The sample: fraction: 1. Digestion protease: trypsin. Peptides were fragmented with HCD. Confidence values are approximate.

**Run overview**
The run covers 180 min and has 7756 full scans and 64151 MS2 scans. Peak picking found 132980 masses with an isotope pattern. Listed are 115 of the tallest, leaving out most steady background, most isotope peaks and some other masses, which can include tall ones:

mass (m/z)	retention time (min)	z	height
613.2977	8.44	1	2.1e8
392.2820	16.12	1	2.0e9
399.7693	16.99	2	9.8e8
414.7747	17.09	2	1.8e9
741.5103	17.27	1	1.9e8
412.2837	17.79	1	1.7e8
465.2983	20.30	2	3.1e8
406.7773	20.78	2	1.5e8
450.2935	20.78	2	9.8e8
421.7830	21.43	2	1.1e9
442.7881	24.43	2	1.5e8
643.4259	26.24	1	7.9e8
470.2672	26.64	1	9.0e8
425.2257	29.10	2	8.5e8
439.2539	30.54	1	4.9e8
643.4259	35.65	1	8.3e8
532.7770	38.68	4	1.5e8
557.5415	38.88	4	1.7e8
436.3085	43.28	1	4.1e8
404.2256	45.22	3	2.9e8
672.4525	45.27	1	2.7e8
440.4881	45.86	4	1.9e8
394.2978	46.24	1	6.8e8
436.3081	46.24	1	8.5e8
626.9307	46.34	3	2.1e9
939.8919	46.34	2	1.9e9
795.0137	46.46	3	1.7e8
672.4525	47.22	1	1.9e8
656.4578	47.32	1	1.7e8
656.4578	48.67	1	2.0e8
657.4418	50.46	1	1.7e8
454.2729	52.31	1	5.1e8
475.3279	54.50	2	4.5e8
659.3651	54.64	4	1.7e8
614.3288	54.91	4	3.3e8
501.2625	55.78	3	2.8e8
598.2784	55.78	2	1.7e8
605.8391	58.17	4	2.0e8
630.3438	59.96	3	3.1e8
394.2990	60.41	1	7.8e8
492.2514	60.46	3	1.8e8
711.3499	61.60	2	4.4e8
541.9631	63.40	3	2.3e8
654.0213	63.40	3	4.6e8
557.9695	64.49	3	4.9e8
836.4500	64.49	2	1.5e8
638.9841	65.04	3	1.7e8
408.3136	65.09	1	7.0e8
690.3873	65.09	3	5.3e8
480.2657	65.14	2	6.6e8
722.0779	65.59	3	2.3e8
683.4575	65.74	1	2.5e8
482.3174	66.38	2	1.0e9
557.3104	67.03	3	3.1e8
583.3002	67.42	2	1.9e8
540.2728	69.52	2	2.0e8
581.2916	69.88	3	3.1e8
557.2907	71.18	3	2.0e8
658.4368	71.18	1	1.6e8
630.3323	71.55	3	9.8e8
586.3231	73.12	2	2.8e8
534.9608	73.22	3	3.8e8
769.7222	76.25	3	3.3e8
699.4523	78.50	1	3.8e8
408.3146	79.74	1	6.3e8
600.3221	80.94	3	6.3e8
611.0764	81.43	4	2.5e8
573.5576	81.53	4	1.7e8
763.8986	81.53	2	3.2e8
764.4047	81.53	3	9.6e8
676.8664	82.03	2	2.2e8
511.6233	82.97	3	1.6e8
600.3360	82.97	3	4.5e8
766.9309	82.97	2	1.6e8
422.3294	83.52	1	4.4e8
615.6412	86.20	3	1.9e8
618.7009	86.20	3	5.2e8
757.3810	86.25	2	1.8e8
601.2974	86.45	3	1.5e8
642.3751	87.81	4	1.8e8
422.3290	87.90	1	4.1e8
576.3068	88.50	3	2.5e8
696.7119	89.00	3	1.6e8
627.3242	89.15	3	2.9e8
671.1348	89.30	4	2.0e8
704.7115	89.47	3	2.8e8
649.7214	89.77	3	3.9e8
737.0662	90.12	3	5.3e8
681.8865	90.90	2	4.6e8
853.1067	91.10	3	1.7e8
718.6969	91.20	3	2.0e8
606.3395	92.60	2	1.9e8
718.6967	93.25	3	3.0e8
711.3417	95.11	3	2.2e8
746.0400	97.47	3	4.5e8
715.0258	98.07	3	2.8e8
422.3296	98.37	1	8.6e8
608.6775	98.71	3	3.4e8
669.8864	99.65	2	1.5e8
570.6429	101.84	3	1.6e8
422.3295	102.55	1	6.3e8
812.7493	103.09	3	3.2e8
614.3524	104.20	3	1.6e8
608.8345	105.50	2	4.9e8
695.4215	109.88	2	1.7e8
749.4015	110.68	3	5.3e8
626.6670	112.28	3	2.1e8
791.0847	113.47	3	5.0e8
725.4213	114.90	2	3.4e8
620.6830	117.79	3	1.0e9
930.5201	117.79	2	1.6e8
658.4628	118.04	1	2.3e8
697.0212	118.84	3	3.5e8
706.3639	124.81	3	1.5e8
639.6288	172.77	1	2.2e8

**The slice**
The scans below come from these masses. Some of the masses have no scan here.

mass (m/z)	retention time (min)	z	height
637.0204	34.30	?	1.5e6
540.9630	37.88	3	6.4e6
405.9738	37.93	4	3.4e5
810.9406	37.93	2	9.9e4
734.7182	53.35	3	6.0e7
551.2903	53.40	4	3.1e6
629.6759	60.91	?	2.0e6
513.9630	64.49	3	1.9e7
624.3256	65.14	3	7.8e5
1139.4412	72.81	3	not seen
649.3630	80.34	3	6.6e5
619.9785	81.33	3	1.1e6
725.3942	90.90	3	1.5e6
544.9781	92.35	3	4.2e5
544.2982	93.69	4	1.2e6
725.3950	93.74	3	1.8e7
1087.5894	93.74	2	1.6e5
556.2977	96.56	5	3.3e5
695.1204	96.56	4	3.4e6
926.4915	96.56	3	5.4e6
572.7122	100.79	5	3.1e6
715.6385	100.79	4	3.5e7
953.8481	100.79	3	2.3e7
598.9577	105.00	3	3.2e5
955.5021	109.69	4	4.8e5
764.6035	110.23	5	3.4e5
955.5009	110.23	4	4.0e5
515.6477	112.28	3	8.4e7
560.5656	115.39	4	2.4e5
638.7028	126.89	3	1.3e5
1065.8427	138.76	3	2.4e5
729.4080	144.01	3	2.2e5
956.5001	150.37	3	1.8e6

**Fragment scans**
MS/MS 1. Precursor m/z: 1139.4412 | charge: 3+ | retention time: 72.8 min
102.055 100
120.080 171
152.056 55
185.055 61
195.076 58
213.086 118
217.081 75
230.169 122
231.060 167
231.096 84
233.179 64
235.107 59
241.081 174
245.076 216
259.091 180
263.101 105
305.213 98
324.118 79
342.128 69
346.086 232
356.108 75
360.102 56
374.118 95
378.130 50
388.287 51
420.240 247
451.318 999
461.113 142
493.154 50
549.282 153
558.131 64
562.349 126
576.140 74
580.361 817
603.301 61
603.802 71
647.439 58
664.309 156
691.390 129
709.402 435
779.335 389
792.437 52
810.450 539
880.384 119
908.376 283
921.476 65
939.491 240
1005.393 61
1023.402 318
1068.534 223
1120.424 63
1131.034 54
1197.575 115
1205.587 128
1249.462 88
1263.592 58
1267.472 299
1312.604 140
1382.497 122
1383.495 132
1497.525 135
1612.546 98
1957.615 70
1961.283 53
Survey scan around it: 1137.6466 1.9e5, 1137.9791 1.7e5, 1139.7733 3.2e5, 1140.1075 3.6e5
Proposed peptide: [TMTpro]-DEDDEDDEDDDDDDFDEEETEEK[TMTpro], secure, 99%
Fragment matches: 102.055 [immonium E], 120.080 [immonium F], 213.086 [int(ET-H2O)], 217.081 [int(ED-CO)], 231.060 [int(DD)], 231.096 [int(ET)], 235.107 [int(DF-CO)], 241.081 [int(EE-H2O)], 245.076 [int(ED)], 259.091 [int(EE)], 263.101 [int(DF)], 305.213 [intact tag], 346.086 [int(DDD)], 356.108 [int(DEE-H2O)], 360.102 [int(EDD)], 374.118 [int(DEE)], 378.130 [int(DDF)], 420.240 [b1], 451.318 [y1], 461.113 [int(DDDD)], 493.154 [int(DDDF)], 549.282 [b2], 562.349 [y2-H2O], 580.361 [y2], 664.309 [b3], 691.390 [y3-H2O], 709.402 [y3], 779.335 [b4], 792.437 [y4-H2O], 810.450 [y4], 880.384 [a5], 908.376 [b5], 921.476 [y5-H2O], 939.491 [y5], 1005.393 [b6-H2O], 1023.402 [b6], 1068.534 [y6], 1120.424 [b7-H2O], 1197.575 [y7], 1249.462 [b8-H2O], 1267.472 [b8], 1312.604 [y8], 1382.497 [b9], 1383.495 [b9 isotope], 1497.525 [b10], 1612.546 [b11], 1957.615 [b14]

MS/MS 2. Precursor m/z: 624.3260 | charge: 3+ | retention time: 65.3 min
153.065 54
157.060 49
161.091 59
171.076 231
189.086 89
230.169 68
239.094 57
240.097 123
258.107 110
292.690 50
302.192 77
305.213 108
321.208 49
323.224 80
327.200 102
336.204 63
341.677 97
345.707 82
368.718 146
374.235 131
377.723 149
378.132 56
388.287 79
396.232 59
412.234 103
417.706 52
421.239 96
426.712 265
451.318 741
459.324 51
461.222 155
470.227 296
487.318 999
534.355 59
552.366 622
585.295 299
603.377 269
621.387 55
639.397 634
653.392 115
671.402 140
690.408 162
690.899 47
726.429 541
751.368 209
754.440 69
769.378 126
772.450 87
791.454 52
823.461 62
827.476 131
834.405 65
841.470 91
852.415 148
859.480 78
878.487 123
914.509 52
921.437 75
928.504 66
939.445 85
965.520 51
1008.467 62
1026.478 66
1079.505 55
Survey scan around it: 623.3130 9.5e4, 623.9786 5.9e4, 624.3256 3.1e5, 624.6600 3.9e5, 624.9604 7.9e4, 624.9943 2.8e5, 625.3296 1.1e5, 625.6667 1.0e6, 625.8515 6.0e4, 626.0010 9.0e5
Proposed peptide: [TMTpro]-S[Phospho]LPSTSSTSSTK[TMTpro], secure, 99%
Fragment matches: 161.091 [int(ST-CO)], 171.076 [int(ST-H2O)], 189.086 [int(ST)], 305.213 [intact tag], 451.318 [y1], 487.318 [b2-H3PO4], 534.355 [y2-H2O], 552.366 [y2], 585.295 [b2], 621.387 [y3-H2O], 639.397 [y3], 671.402 [b4-H3PO4], 726.429 [y4], 751.368 [b4-H2O], 769.378 [b4], 772.450 [b5-H3PO4], 827.476 [y5], 852.415 [b5-H2O], 859.480 [b6-H3PO4], 914.509 [y6], 939.445 [b6-H2O], 1026.478 [b7-H2O]

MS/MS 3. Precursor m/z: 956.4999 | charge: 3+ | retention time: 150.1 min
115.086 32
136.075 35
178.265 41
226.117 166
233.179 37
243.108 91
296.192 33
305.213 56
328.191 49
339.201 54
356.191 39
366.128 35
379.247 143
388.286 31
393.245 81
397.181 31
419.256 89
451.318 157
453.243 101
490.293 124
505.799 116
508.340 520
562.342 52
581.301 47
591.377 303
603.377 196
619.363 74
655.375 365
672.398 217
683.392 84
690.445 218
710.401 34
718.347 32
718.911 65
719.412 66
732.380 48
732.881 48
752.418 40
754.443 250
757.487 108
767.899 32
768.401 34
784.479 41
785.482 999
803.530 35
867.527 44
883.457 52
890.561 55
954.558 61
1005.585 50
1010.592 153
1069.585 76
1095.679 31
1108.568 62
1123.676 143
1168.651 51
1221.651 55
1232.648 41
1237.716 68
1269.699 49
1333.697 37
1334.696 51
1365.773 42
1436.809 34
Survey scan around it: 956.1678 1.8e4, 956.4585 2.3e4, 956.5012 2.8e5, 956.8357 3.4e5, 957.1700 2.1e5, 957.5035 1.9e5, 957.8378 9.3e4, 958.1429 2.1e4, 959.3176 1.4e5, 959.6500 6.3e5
Proposed peptide: [TMTpro]-NAIS[Phospho]LPQLNQATYDSLVM[Oxidation]GK[TMTpro], secure, 99%
Fragment matches: 136.075 [immonium Y], 226.117 [int(PQ)], 243.108 [int(NQ)], 296.192 [y3-CH4SO++], 305.213 [intact tag], 328.191 [y3++], 339.201 [int(LPQ)], 356.191 [int(QLN)], 366.128 [int(YDS)], 419.256 [b1], 451.318 [y1], 453.243 [int(PQLN)], 490.293 [b2], 508.340 [y2], 581.301 [int(PQLNQ)], 591.377 [y3-CH4SO], 603.377 [b3], 655.375 [y3], 672.398 [b4-H3PO4], 690.445 [y4-CH4SO], 754.443 [y4], 785.482 [b5-H3PO4], 803.530 [y5-CH4SO], 867.527 [y5], 883.457 [b5], 890.561 [y6-CH4SO], 954.558 [y6], 1005.585 [y7-CH4SO], 1010.592 [b7-H3PO4], 1069.585 [y7], 1108.568 [b7], 1123.676 [b8-H3PO4], 1168.651 [y8-CH4SO], 1221.651 [b8], 1232.648 [y8], 1237.716 [b9-H3PO4], 1269.699 [y9-CH4SO], 1333.697 [y9], 1334.696 [y9 isotope], 1365.773 [b10-H3PO4], 1436.809 [b11-H3PO4]

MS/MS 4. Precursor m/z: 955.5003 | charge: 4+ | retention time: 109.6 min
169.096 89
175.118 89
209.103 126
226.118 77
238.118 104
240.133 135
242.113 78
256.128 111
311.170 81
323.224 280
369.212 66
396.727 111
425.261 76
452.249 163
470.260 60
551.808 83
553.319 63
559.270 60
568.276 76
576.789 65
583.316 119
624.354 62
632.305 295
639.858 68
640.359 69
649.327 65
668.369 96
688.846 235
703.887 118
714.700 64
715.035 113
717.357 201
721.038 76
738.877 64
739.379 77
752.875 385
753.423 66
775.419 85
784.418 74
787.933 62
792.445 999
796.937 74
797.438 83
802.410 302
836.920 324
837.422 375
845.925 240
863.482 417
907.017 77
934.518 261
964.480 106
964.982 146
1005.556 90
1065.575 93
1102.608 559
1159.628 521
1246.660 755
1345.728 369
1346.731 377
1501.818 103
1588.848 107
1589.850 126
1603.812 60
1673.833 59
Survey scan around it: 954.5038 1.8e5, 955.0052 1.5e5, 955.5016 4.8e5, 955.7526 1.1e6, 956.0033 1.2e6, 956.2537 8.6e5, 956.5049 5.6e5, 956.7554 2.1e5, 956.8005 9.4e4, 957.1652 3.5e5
Proposed peptide: [TMTpro]-AHSS[Phospho]PASLQLGAVSPGTLTASGVVSGPAAAPAAQHLR, uncertain, 60% / [TMTpro]-AHS[Phospho]SPASLQLGAVSPGTLTASGVVSGPAAAPAAQHLR, outside chance, 25% / [TMTpro]-AHSSPAS[Phospho]LQLGAVSPGTLTASGVVSGPAAAPAAQHLR, outside chance, 5%
Fragment matches, taking the likeliest candidate: 169.096 [int(PA)], 175.118 [y1], 226.118 [int(GPA)], 238.118 [int(PAS-H2O)], 240.133 [int(PAA)], 242.113 [int(SPG)], 256.128 [int(PAS)], 311.170 [int(PAAA)], 369.212 [int(PASL)], 396.727 [y7++], 425.261 [y3], 470.260 [int(PGTLT)], 551.808 [y11++], 553.319 [y4], 559.270 [b8-H2O++], 568.276 [b8++], 583.316 [b9-H3PO4++], 624.354 [y5], 632.305 [b9++], 639.858 [b10-H3PO4++], 640.359 [b10-H3PO4++ isotope], 668.369 [b11-H3PO4++], 688.846 [b10++], 703.887 [b12-H3PO4++], 717.357 [b11++], 752.875 [b12++], 753.423 [b13-H3PO4++], 775.419 [y7-NH3], 792.445 [y7], 796.937 [b14-H3PO4++], 797.438 [b14-H3PO4++ isotope], 802.410 [b13++], 836.920 [b14-H2O++], 837.422 [b14-H2O++ isotope], 845.925 [b14++], 863.482 [y8], 934.518 [y9], 964.480 [b17-H2O++], 964.982 [b17-H2O++ isotope], 1005.556 [y10], 1102.608 [y11], 1159.628 [y12], 1246.660 [y13], 1345.728 [y14], 1346.731 [y14 isotope], 1501.818 [y16], 1588.848 [y17], 1589.850 [y17 isotope], 1603.812 [b13]

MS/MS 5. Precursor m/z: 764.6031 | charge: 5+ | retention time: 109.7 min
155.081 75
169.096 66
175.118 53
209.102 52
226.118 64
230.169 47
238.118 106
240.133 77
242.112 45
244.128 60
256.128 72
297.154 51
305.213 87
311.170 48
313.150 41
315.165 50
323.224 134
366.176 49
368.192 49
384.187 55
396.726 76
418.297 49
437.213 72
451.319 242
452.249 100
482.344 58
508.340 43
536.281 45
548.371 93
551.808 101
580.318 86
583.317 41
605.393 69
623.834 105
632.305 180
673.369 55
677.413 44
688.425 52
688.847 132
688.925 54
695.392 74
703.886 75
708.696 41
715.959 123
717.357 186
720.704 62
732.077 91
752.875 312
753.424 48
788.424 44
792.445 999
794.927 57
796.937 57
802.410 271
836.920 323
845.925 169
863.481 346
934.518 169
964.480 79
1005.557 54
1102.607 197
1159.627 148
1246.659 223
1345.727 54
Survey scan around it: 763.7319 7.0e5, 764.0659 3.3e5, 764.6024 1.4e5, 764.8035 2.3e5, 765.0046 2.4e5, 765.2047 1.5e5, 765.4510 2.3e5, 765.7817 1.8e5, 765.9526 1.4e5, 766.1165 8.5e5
Proposed peptide: [TMTpro]-AHSS[Phospho]PASLQLGAVSPGTLTASGVVSGPAAAPAAQHLR, uncertain, 50% / [TMTpro]-AHS[Phospho]SPASLQLGAVSPGTLTASGVVSGPAAAPAAQHLR, outside chance, 20% / [TMTpro]-AHSSPAS[Phospho]LQLGAVSPGTLTASGVVSGPAAAPAAQHLR, outside chance, 15%
Fragment matches, taking the likeliest candidate: 155.081 [int(PG)], 169.096 [int(PA)], 175.118 [y1], 226.118 [int(GPA)], 238.118 [int(PAS-H2O)], 240.133 [int(PAA)], 242.112 [int(SPG)], 244.128 [int(SGV)], 256.128 [int(PAS)], 297.154 [int(GPAA)], 305.213 [intact tag], 311.170 [int(PAAA)], 313.150 [int(SGPA)], 315.165 [int(GAVS)], 368.192 [int(PAAQ)], 396.726 [y7++], 551.808 [y11++], 580.318 [y12++], 583.317 [b9-H3PO4++], 623.834 [y13++], 632.305 [b9++], 673.369 [y14++], 688.847 [b10++], 695.392 [y6], 703.886 [b12-H3PO4++], 717.357 [b11++], 752.875 [b12++], 753.424 [b13-H3PO4++], 792.445 [y7], 794.927 [y17++], 796.937 [b14-H3PO4++], 802.410 [b13++], 836.920 [b14-H2O++], 845.925 [b14++], 863.481 [y8], 934.518 [y9], 964.480 [b17-H2O++], 1005.557 [y10], 1102.607 [y11], 1159.627 [y12], 1246.659 [y13], 1345.727 [y14]

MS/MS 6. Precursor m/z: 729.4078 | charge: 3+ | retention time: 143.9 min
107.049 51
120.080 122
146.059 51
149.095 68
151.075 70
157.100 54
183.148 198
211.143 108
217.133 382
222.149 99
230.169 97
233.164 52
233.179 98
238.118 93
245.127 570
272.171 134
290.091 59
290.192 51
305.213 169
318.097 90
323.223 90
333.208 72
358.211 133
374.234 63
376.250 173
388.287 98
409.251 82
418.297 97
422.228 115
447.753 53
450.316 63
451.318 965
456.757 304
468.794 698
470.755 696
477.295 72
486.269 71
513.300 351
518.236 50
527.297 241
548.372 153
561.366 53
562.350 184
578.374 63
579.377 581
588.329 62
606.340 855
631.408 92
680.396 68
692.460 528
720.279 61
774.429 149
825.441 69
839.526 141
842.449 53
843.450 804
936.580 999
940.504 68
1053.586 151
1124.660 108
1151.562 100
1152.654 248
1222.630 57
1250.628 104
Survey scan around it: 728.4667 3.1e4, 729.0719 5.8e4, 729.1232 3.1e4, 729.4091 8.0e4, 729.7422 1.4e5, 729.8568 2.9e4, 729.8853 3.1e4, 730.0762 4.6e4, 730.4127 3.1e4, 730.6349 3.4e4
Proposed peptide: [TMTpro]-FHGRAFN[Deamidated]DPFIQK[TMTpro], outside chance, 35% / [TMTpro]-FHGRAFNDPFIQK[TMTpro] at M+1, outside chance, 30%
Fragment matches, taking the likeliest candidate: 120.080 [immonium F], 290.192 [y2++], 305.213 [intact tag], 358.211 [int(PFI)], 451.318 [y1], 468.794 [y5++], 486.269 [int(PFIQ)], 561.366 [y2-H2O], 562.350 [y2-NH3], 579.377 [y2], 692.460 [y3], 839.526 [y4], 936.580 [y5], 1222.630 [a8], 1250.628 [b8]

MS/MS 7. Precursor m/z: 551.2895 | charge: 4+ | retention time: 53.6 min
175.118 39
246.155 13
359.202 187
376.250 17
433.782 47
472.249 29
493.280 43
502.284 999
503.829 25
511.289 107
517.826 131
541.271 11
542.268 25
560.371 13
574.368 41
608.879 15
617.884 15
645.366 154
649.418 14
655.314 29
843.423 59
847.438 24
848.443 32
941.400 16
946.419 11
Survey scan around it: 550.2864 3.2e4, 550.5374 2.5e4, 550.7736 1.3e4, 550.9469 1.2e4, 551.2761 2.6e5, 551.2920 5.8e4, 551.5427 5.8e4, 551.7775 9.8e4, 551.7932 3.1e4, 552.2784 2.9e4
Proposed peptide: [TMTpro]-K[TMTpro]EPAISSQNS[Phospho]PEAR, probable, 95%
Fragment matches: 175.118 [y1], 246.155 [y2], 433.782 [b2++], 472.249 [y4], 517.826 [b4++], 541.271 [y5-H3PO4], 574.368 [b5++], 608.879 [b6-H2O++], 617.884 [b6++], 655.314 [y6-H3PO4]

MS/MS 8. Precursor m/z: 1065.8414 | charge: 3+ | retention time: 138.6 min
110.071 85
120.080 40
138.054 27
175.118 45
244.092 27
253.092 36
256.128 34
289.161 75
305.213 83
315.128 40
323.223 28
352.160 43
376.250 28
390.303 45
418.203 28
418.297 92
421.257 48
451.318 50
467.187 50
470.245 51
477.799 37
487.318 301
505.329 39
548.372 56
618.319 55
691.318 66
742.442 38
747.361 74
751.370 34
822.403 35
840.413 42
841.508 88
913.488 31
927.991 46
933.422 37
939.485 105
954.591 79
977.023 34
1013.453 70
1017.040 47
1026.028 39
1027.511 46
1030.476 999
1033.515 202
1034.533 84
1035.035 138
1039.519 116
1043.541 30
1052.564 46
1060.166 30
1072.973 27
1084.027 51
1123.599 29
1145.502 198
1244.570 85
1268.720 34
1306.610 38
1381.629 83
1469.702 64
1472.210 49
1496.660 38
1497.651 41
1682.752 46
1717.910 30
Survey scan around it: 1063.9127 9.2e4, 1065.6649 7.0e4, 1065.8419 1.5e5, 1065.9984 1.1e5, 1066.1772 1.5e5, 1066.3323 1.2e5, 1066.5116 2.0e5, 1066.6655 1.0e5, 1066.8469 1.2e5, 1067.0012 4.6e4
Proposed peptide: [TMTpro]-LS[Phospho]PSAVLAQDFSVDHVDPGEETVENR, probable, 90% / [TMTpro]-LSPS[Phospho]AVLAQDFSVDHVDPGEETVENR, outside chance, 5%
Fragment matches, taking the likeliest candidate: 110.071 [immonium H], 120.080 [immonium F], 175.118 [y1], 244.092 [int(QD)], 253.092 [int(DH)], 256.128 [int(PSA)], 289.161 [y2], 305.213 [intact tag], 315.128 [int(AQD)], 352.160 [int(VDH)], 390.303 [a1], 418.203 [y3], 418.297 [b1], 467.187 [int(DHVD)], 487.318 [b2-H3PO4], 618.319 [y5], 691.318 [y12++], 742.442 [b5-H3PO4], 747.361 [y6], 751.370 [b4-H2O], 822.403 [b5-H2O], 840.413 [b5], 841.508 [b6-H3PO4], 933.422 [y8], 939.485 [b6], 954.591 [b7-H3PO4], 977.023 [b16-H3PO4++], 1013.453 [y9-NH3], 1030.476 [y9], 1034.533 [b17-H3PO4++], 1035.035 [b17-H3PO4++ isotope], 1052.564 [b7], 1060.166 [parent-NH3+++], 1123.599 [b8], 1145.502 [y10], 1244.570 [y11], 1268.720 [b10-H3PO4], 1381.629 [y12], 1496.660 [y13], 1497.651 [y13 isotope], 1682.752 [y15]

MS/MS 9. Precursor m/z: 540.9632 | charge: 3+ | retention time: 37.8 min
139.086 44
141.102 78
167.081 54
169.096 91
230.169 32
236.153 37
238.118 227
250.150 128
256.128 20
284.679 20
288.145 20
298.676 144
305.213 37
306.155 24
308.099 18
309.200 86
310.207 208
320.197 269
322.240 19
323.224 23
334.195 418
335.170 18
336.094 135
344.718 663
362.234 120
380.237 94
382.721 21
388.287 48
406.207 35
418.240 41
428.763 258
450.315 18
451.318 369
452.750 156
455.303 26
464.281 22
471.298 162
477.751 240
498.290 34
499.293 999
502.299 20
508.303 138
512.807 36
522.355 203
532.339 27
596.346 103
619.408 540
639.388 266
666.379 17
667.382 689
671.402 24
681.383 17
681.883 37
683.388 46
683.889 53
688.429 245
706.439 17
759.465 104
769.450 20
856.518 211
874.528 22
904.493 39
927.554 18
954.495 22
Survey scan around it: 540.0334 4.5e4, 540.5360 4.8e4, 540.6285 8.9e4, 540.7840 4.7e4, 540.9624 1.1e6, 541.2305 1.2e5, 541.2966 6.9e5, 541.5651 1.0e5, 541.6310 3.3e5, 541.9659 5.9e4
Proposed peptide: [TMTpro]-GHPAPAS[Phospho]PAK[TMTpro], secure, 99%
Fragment matches: 141.102 [int(PA-CO)], 169.096 [int(PA)], 250.150 [b2++], 298.676 [b3++], 305.213 [intact tag], 306.155 [int(HPA)], 310.207 [y3++], 334.195 [b4++], 336.094 [int(PAS[Phospho])], 344.718 [y4-H3PO4++], 362.234 [b1], 380.237 [y5-H3PO4++], 382.721 [b5++], 418.240 [b6++], 428.763 [y6-H3PO4++], 451.318 [y1], 452.750 [b7-H3PO4++], 464.281 [y7-H3PO4++], 471.298 [a2], 477.751 [y6++], 499.293 [b2], 508.303 [parent-H3PO4+++], 512.807 [y8-H3PO4++], 522.355 [y2], 596.346 [b3], 619.408 [y3], 639.388 [a4], 667.382 [b4], 688.429 [y4-H3PO4], 759.465 [y5-H3PO4], 856.518 [y6-H3PO4], 904.493 [b7-H3PO4], 927.554 [y7-H3PO4], 954.495 [y6]

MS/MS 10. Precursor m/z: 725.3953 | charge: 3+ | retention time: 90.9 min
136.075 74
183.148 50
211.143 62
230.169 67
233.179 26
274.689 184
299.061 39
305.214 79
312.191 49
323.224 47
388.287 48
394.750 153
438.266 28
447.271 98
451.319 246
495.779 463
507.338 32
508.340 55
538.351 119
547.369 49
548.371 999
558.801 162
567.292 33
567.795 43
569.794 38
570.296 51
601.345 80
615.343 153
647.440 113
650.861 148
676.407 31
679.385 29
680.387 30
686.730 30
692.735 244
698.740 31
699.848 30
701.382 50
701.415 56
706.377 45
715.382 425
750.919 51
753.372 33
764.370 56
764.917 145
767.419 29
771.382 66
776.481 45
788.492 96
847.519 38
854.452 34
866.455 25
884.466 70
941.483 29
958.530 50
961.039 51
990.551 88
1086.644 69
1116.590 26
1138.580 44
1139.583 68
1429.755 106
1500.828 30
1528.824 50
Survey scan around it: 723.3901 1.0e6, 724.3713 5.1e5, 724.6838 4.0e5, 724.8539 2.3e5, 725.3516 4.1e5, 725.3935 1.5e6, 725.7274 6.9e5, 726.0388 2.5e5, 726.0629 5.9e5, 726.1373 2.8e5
Proposed peptide: [TMTpro]-RLVDSDGS[Phospho]LAEVPK[TMTpro], secure, 98%
Fragment matches: 274.689 [y2++], 305.214 [intact tag], 394.750 [b4++], 438.266 [b5++], 451.319 [y1], 495.779 [b6++], 548.371 [y2], 558.801 [b8-H3PO4++], 601.345 [y9-H3PO4++], 615.343 [b9-H3PO4++], 647.440 [y3], 650.861 [b10-H3PO4++], 692.735 [parent-H3PO4+++], 699.848 [b10++], 715.382 [b11-H3PO4++], 764.370 [b11++], 764.917 [b12-H3PO4++], 776.481 [y4], 788.492 [b4], 847.519 [y5], 990.551 [b6], 1086.644 [y8-H3PO4], 1116.590 [b8-H3PO4], 1429.755 [b11-H3PO4], 1528.824 [b12-H3PO4]

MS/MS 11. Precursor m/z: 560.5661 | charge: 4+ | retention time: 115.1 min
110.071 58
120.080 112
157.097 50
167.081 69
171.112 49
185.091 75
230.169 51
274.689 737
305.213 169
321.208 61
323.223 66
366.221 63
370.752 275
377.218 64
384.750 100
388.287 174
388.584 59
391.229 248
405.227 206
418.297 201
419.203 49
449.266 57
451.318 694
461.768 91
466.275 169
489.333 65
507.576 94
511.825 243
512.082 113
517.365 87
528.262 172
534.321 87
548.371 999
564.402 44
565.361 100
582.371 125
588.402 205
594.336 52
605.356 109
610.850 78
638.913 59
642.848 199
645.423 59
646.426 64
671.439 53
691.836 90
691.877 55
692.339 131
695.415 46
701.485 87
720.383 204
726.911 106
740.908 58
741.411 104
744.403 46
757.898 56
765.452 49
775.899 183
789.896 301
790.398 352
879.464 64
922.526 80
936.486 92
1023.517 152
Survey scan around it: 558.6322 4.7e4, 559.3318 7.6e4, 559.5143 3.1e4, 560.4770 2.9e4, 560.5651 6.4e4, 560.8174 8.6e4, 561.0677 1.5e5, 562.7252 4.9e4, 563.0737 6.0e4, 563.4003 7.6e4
Proposed peptide: [TMTpro]-IVALM[Oxidation]ETHS[Phospho]PVLPK[TMTpro], favoured, 75% / [TMTpro]-IVALM[Oxidation]ET[Phospho]HSPVLPK[TMTpro], outside chance, 20%
Fragment matches, taking the likeliest candidate: 110.071 [immonium H], 171.112 [int(VA)], 274.689 [y2++], 305.213 [intact tag], 418.297 [b1], 451.318 [y1], 517.365 [b2], 548.371 [y2], 588.402 [b3], 642.848 [b9-H3PO4++], 691.836 [b9++], 692.339 [b9++ isotope], 701.485 [b4], 740.908 [b11-H3PO4++], 741.411 [b11-H3PO4++ isotope], 789.896 [b11++], 790.398 [b11++ isotope]

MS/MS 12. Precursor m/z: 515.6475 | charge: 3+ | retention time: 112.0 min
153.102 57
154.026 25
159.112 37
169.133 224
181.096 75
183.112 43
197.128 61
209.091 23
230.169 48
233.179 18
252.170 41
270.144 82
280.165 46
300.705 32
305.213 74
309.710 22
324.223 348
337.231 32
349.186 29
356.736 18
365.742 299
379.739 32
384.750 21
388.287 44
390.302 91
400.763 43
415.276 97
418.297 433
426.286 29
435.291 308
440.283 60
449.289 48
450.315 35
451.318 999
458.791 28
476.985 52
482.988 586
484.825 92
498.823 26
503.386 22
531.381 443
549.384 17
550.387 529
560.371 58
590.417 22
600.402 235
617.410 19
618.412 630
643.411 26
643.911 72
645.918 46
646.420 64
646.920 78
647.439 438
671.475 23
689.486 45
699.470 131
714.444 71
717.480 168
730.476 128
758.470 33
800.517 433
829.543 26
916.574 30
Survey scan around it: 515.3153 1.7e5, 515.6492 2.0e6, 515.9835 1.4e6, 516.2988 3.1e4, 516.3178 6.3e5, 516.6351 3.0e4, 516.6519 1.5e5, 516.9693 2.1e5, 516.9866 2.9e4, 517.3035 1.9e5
Proposed peptide: [TMTpro]-LLSTSTWK[TMTpro] at M+1, favoured, 80%
Fragment matches: 305.213 [intact tag], 390.302 [a1], 418.297 [b1], 451.318 [y1], 503.386 [a2], 531.381 [b2], 590.417 [a3], 600.402 [b3-H2O], 618.412 [b3]

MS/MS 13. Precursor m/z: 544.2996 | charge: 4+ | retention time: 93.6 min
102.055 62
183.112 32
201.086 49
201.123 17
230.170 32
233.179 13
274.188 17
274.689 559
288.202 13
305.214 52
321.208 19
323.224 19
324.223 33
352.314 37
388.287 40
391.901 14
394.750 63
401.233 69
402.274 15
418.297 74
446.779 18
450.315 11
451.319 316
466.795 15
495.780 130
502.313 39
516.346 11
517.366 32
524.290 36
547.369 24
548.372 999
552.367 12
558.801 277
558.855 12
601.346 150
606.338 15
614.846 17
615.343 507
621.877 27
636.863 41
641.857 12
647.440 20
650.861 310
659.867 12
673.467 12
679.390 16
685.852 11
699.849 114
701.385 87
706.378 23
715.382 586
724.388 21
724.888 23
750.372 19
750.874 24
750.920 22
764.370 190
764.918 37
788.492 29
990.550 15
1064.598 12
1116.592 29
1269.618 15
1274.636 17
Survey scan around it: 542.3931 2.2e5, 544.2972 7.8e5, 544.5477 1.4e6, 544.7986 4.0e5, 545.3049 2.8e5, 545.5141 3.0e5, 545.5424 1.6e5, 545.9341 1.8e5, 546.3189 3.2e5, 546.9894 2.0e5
Same neutral mass as scan 10, in a different charge state, but 3 min later. Recurring here: that scan's b6, b6++, b10++, b11++, y1, y2, y2++ and y3.
Proposed peptide: [TMTpro]-RLVDSDGS[Phospho]LAEVPK[TMTpro], secure, 98%
Fragment matches: 102.055 [immonium E], 201.086 [int(AE)], 274.689 [y2++], 305.214 [intact tag], 324.223 [y3++], 394.750 [b4++], 451.319 [y1], 495.780 [b6++], 524.290 [b7++], 548.372 [y2], 558.801 [b8-H3PO4++], 601.346 [y9-H3PO4++], 615.343 [b9-H3PO4++], 647.440 [y3], 650.861 [b10-H3PO4++], 673.467 [b3], 699.849 [b10++], 715.382 [b11-H3PO4++], 764.370 [b11++], 764.918 [b12-H3PO4++], 788.492 [b4], 990.550 [b6], 1116.592 [b8-H3PO4]

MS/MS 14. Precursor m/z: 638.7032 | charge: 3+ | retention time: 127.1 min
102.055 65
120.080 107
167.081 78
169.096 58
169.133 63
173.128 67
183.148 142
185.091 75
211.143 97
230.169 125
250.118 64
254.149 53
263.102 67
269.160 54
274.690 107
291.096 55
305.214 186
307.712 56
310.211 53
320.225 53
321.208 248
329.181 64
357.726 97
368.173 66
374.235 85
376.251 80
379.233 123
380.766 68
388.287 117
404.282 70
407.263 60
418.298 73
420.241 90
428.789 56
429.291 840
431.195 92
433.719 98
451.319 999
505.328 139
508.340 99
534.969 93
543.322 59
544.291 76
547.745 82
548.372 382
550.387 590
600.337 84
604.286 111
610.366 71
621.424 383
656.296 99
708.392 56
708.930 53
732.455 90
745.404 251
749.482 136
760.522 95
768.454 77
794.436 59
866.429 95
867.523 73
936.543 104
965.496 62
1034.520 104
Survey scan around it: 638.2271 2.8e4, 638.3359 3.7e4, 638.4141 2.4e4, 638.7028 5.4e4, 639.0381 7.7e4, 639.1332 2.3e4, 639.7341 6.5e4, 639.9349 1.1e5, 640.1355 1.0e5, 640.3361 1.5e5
Proposed peptide: [TMTpro]-SPS[Phospho]PLVSLQAVK[TMTpro], uncertain, 55% / [TMTpro]-S[Phospho]PSPLVSLQAVK[TMTpro], uncertain, 45%
Fragment matches, taking the likeliest candidate: 305.214 [intact tag], 310.211 [int(PLV)], 329.181 [int(SLQ)], 451.319 [y1], 550.387 [y2], 621.424 [y3], 656.296 [b3], 732.455 [y4-NH3], 749.482 [y4], 768.454 [b5-H3PO4], 866.429 [b5], 867.523 [b6-H3PO4], 965.496 [b6], 1034.520 [b7-H2O]

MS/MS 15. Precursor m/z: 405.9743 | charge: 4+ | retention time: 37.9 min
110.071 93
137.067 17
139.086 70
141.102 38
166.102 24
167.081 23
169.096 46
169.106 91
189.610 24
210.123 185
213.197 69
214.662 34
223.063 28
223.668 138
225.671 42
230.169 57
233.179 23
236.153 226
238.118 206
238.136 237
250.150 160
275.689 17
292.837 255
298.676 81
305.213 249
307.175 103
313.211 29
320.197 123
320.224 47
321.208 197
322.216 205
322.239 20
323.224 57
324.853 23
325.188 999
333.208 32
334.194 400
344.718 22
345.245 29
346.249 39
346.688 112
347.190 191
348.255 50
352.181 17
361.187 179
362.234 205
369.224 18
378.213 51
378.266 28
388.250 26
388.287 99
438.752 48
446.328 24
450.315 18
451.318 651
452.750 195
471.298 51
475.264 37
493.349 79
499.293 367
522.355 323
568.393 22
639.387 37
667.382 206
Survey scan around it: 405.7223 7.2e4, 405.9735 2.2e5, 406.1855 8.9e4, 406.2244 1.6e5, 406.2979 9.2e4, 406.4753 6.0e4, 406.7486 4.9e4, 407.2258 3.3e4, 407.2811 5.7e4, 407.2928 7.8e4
Same neutral mass as scan 9, at another charge and at about the same time. The peaks in common include that scan's b1, b2, b2++, b3++, b4, b4++, y1 and y2.
Proposed peptide: [TMTpro]-GHPAPAS[Phospho]PAK[TMTpro], secure, 99%
Fragment matches: 110.071 [immonium H], 141.102 [int(PA-CO)], 169.096 [int(PA)], 250.150 [b2++], 298.676 [b3++], 305.213 [intact tag], 325.188 [b4-H2O++], 334.194 [b4++], 344.718 [y4-H3PO4++], 362.234 [b1], 451.318 [y1], 452.750 [b7-H3PO4++], 471.298 [a2], 499.293 [b2], 522.355 [y2], 639.387 [a4], 667.382 [b4]

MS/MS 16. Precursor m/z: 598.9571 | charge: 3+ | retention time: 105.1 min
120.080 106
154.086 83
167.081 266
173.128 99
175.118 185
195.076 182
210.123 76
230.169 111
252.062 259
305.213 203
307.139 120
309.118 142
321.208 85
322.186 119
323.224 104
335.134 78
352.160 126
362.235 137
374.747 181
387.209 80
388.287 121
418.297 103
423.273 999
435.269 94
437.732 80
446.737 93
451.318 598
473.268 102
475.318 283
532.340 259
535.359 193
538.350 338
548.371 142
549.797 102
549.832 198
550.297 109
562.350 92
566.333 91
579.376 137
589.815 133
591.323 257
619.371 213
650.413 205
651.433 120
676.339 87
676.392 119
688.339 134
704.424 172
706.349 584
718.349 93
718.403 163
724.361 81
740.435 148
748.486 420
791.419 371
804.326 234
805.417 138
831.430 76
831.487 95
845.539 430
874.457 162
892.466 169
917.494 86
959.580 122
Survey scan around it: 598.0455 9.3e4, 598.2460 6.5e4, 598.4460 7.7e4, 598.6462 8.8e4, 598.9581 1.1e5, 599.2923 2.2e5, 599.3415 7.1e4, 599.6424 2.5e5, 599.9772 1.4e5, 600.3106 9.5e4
Proposed peptide: [TMTpro]-GLGSGDTVDSS[Phospho]IFR, favoured, 70% / [TMTpro]-GLGSGDTVDS[Phospho]SIFR, outside chance, 25%
Fragment matches, taking the likeliest candidate: 120.080 [immonium F], 175.118 [y1], 305.213 [intact tag], 322.186 [y2], 362.235 [b1], 435.269 [y3], 475.318 [b2], 532.340 [b3], 591.323 [y5-H3PO4], 619.371 [b4], 676.392 [b5], 706.349 [y6-H3PO4], 791.419 [b6], 804.326 [y6], 805.417 [y7-H3PO4], 874.457 [b7-H2O], 892.466 [b7]

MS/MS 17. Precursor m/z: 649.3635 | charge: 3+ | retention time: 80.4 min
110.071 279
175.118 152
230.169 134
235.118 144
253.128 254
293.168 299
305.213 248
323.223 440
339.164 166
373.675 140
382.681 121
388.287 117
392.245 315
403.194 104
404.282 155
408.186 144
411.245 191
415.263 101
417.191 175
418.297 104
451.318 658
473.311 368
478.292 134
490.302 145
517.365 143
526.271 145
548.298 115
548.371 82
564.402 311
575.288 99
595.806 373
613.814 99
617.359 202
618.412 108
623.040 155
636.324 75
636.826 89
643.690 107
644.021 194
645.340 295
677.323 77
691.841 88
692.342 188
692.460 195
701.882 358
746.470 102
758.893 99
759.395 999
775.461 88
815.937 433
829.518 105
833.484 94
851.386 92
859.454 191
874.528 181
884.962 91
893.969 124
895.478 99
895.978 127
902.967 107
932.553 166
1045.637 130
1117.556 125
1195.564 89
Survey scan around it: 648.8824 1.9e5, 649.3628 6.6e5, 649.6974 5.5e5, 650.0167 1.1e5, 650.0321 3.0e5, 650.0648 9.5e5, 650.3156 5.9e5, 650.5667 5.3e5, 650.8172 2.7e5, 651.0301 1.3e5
Proposed peptide: [TMTpro]-VLTQQY[Phospho]HQLK[TMTpro], secure, 99%
Fragment matches: 110.071 [immonium H], 305.213 [intact tag], 404.282 [b1], 415.263 [y4++], 451.318 [y1], 517.365 [b2], 564.402 [y2], 618.412 [b3], 643.690 [parent-NH3+++], 644.021 [parent-NH3+++ isotope], 691.841 [b8++], 692.460 [y3], 746.470 [b4], 829.518 [y4], 874.528 [b5], 1117.556 [b6]

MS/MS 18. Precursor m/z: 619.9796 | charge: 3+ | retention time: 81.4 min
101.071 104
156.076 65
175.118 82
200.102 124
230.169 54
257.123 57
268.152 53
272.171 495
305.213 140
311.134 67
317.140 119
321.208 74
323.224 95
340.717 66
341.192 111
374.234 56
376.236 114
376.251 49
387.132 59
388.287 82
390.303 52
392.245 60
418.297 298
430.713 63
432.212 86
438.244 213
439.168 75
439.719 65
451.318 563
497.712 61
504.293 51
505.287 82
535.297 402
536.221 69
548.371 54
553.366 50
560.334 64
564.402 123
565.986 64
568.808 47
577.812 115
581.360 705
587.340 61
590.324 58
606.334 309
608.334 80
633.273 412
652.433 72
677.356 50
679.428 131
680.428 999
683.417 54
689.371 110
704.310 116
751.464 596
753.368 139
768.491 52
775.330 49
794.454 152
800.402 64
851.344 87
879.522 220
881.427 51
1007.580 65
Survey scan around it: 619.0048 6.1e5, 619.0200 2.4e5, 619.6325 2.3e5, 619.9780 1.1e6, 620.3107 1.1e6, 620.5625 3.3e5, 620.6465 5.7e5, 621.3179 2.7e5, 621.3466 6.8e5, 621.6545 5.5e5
Proposed peptide: [TMTpro]-LYVAQQM[Oxidation]APPS[Phospho]PR, secure, 99%
Fragment matches: 101.071 [immonium Q], 175.118 [y1], 200.102 [int(AQ)], 257.123 [int(QQ)], 268.152 [y5-H3PO4++], 272.171 [y2], 305.213 [intact tag], 317.140 [y5++], 341.192 [y3-H3PO4], 390.303 [a1], 418.297 [b1], 438.244 [y4-H3PO4], 439.168 [y3], 535.297 [y5-H3PO4], 536.221 [y4], 553.366 [a2], 581.360 [b2], 606.334 [y6-H3PO4], 633.273 [y5], 652.433 [a3], 680.428 [b3], 704.310 [y6], 751.464 [b4], 753.368 [y7-H3PO4], 851.344 [y7], 879.522 [b5], 881.427 [y8-H3PO4], 1007.580 [b6]

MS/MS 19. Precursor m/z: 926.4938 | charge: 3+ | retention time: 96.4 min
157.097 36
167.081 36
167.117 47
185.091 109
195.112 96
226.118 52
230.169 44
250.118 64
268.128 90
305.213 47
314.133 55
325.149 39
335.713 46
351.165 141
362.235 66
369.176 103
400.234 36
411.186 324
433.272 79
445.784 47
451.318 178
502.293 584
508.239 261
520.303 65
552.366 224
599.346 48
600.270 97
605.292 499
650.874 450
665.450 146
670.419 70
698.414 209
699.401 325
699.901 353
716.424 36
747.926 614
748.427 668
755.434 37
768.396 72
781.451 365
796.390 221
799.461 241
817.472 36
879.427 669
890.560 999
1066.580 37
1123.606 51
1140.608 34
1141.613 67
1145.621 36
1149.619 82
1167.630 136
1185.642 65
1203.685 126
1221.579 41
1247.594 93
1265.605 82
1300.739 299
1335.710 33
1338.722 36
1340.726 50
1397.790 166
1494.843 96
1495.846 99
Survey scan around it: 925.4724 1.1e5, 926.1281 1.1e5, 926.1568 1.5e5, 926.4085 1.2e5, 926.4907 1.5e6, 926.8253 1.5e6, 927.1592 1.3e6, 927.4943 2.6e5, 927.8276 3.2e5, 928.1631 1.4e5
Proposed peptide: [TMTpro]-GAS[Phospho]PVTPSTTPPPPTDPQLTK[TMTpro], secure, 99%
Fragment matches: 157.097 [int(PS-CO)], 167.081 [int(PS-H2O)], 167.117 [int(PP-CO)], 185.091 [int(PS)], 195.112 [int(PP)], 226.118 [int(PQ)], 305.213 [intact tag], 314.133 [int(PTD)], 362.235 [b1], 411.186 [int(PPTD)], 433.272 [b2], 445.784 [y5++], 451.318 [y1], 502.293 [b3-H3PO4], 508.239 [int(PPPTD)], 552.366 [y2], 599.346 [b4-H3PO4], 600.270 [b3], 605.292 [int(PPPPTD)], 650.874 [y9++], 665.450 [y3], 698.414 [b5-H3PO4], 699.401 [y10++], 699.901 [y10++ isotope], 747.926 [y11++], 748.427 [y11++ isotope], 768.396 [a5], 796.390 [b5], 799.461 [b6-H3PO4], 879.427 [b6-H2O], 890.560 [y5], 1185.642 [b10-H3PO4], 1203.685 [y8], 1265.605 [b10-H2O], 1300.739 [y9], 1397.790 [y10], 1494.843 [y11], 1495.846 [y11 isotope]

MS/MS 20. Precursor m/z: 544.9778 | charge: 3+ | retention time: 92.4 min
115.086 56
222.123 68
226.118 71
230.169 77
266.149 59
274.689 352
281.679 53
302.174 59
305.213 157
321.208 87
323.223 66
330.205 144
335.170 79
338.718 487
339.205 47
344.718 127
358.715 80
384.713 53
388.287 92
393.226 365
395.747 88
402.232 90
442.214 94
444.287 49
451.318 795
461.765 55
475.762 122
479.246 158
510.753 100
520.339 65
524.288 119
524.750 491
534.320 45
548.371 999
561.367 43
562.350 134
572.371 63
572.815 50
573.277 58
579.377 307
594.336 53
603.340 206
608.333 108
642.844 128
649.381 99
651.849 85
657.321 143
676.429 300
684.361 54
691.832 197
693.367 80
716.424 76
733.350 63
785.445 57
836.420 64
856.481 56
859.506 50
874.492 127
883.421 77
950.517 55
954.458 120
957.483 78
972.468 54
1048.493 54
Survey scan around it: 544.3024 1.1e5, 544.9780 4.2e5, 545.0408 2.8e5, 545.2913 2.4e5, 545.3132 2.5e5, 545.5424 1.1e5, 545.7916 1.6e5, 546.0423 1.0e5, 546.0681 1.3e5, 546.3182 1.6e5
Proposed peptide: none found

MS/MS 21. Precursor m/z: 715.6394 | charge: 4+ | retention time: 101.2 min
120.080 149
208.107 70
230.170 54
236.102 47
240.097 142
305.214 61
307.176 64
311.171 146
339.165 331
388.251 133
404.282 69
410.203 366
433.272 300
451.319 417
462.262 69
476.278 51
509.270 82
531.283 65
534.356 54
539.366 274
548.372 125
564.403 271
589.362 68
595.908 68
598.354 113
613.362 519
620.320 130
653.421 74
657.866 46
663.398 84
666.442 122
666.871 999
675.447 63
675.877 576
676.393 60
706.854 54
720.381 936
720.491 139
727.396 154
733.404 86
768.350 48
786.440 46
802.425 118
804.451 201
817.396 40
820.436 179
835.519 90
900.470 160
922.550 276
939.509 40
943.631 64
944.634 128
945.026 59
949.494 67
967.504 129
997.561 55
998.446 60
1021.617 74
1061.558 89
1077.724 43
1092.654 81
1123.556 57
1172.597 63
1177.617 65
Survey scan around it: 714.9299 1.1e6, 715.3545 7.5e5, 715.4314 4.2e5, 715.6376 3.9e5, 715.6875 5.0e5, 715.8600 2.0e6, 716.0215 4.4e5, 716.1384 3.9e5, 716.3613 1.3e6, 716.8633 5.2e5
Proposed peptide: [TMTpro]-NGLSQPS[Phospho]EEEVDIPK[TMTpro]PK[TMTpro], probable, 90%
Fragment matches: 305.214 [intact tag], 451.319 [y1], 476.278 [b2], 539.366 [y4++], 548.372 [y2], 589.362 [b3], 595.908 [y5++], 653.421 [y6++], 676.393 [b4], 786.440 [b5-H2O], 804.451 [b5], 1077.724 [y4]

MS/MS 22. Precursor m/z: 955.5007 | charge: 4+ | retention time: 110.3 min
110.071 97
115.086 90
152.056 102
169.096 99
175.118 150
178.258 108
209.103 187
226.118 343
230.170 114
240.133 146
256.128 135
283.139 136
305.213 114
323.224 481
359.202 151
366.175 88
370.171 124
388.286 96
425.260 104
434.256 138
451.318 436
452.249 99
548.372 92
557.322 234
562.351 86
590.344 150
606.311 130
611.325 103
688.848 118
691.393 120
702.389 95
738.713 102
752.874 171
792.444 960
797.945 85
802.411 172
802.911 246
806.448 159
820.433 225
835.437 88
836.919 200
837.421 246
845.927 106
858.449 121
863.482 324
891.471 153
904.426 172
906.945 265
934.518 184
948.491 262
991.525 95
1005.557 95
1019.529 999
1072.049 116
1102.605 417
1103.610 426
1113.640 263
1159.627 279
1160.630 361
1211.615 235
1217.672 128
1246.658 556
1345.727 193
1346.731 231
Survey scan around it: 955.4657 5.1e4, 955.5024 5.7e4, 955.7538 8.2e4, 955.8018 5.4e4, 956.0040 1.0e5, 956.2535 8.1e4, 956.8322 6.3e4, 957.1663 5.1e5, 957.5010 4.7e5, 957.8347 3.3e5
Proposed peptide: [TMTpro]-AHSS[Phospho]PASLQLGAVSPGTLTASGVVSGPAAAPAAQHLR, uncertain, 55% / [TMTpro]-AHS[Phospho]SPASLQLGAVSPGTLTASGVVSGPAAAPAAQHLR, outside chance, 30%
Fragment matches, taking the likeliest candidate: 110.071 [immonium H], 175.118 [y1], 226.118 [int(GPA)], 240.133 [int(PAA)], 256.128 [int(PAS)], 305.213 [intact tag], 425.260 [y3], 688.848 [b10++], 752.874 [b12++], 792.444 [y7], 802.411 [b13++], 802.911 [b13++ isotope], 836.919 [b14-H2O++], 837.421 [b14-H2O++ isotope], 845.927 [b14++], 863.482 [y8], 934.518 [y9], 1005.557 [y10], 1102.605 [y11], 1103.610 [y11 isotope], 1159.627 [y12], 1160.630 [y12 isotope], 1246.658 [y13], 1345.727 [y14], 1346.731 [y14 isotope]

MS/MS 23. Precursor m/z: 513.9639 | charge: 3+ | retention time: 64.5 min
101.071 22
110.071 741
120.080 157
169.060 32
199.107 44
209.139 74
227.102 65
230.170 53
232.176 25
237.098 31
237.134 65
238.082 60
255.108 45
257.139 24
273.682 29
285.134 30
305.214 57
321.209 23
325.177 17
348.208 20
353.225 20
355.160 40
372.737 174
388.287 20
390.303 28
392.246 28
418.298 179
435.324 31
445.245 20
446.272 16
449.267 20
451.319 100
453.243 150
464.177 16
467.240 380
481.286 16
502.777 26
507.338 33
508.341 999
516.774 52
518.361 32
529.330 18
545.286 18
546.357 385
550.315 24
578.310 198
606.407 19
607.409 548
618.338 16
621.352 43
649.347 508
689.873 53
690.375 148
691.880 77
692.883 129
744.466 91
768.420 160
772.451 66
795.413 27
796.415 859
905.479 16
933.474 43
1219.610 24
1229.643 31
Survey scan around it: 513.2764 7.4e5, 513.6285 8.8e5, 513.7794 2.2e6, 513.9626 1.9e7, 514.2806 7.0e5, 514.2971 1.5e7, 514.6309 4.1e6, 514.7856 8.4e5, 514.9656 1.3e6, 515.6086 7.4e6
Proposed peptide: [TMTpro]-SGEAFHVGK[TMTpro], secure, 99%
Fragment matches: 110.071 [immonium H], 120.080 [immonium F], 209.139 [int(HV-CO)], 237.134 [int(HV)], 257.139 [int(FH-CO)], 285.134 [int(FH)], 305.214 [intact tag], 372.737 [y4++], 392.246 [b1], 446.272 [y5++], 449.267 [b2], 451.319 [y1], 467.240 [b6++], 508.341 [y2], 516.774 [b7++], 545.286 [b8++], 550.315 [a3], 578.310 [b3], 607.409 [y3], 621.352 [a4], 649.347 [b4], 744.466 [y4], 768.420 [a5], 796.415 [b5], 905.479 [a6], 933.474 [b6]

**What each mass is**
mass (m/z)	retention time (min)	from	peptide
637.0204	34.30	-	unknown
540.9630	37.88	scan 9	[TMTpro]-GHPAPAS[Phospho]PAK[TMTpro]
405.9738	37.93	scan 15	[TMTpro]-GHPAPAS[Phospho]PAK[TMTpro]
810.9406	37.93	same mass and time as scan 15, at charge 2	[TMTpro]-GHPAPAS[Phospho]PAK[TMTpro]
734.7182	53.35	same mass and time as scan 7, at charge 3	[TMTpro]-K[TMTpro]EPAISSQNS[Phospho]PEAR
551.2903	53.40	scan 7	[TMTpro]-K[TMTpro]EPAISSQNS[Phospho]PEAR
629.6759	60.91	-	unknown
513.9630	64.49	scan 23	[TMTpro]-SGEAFHVGK[TMTpro]
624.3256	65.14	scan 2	[TMTpro]-S[Phospho]LPSTSSTSSTK[TMTpro]
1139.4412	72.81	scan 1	[TMTpro]-DEDDEDDEDDDDDDFDEEETEEK[TMTpro]
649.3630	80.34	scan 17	[TMTpro]-VLTQQY[Phospho]HQLK[TMTpro]
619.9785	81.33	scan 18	[TMTpro]-LYVAQQM[Oxidation]APPS[Phospho]PR
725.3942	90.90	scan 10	[TMTpro]-RLVDSDGS[Phospho]LAEVPK[TMTpro]
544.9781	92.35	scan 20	unknown
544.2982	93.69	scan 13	[TMTpro]-RLVDSDGS[Phospho]LAEVPK[TMTpro]
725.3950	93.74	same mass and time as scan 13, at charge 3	[TMTpro]-RLVDSDGS[Phospho]LAEVPK[TMTpro]
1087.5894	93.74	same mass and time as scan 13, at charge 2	[TMTpro]-RLVDSDGS[Phospho]LAEVPK[TMTpro]
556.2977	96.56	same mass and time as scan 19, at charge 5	[TMTpro]-GAS[Phospho]PVTPSTTPPPPTDPQLTK[TMTpro]
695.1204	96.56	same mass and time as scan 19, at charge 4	[TMTpro]-GAS[Phospho]PVTPSTTPPPPTDPQLTK[TMTpro]
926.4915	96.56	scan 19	[TMTpro]-GAS[Phospho]PVTPSTTPPPPTDPQLTK[TMTpro]
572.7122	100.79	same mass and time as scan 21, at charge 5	[TMTpro]-NGLSQPS[Phospho]EEEVDIPK[TMTpro]PK[TMTpro]
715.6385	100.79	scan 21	[TMTpro]-NGLSQPS[Phospho]EEEVDIPK[TMTpro]PK[TMTpro]
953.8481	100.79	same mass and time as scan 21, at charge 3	[TMTpro]-NGLSQPS[Phospho]EEEVDIPK[TMTpro]PK[TMTpro]
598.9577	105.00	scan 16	[TMTpro]-GLGSGDTVDSS[Phospho]IFR (site uncertain)
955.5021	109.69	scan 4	[TMTpro]-AHSS[Phospho]PASLQLGAVSPGTLTASGVVSGPAAAPAAQHLR (site uncertain)
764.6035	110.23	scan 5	[TMTpro]-AHSS[Phospho]PASLQLGAVSPGTLTASGVVSGPAAAPAAQHLR (site uncertain)
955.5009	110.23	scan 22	[TMTpro]-AHSS[Phospho]PASLQLGAVSPGTLTASGVVSGPAAAPAAQHLR (site uncertain)
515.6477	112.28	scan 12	[TMTpro]-LLSTSTWK[TMTpro] at M+1 (uncertain)
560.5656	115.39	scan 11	[TMTpro]-IVALM[Oxidation]ETHS[Phospho]PVLPK[TMTpro] (site uncertain)
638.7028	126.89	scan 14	[TMTpro]-SPS[Phospho]PLVSLQAVK[TMTpro] (site uncertain)
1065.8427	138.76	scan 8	[TMTpro]-LS[Phospho]PSAVLAQDFSVDHVDPGEETVENR (site uncertain)
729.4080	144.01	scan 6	[TMTpro]-FHGRAFN[Deamidated]DPFIQK[TMTpro] (only a guess)
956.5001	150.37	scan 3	[TMTpro]-NAIS[Phospho]LPQLNQATYDSLVM[Oxidation]GK[TMTpro]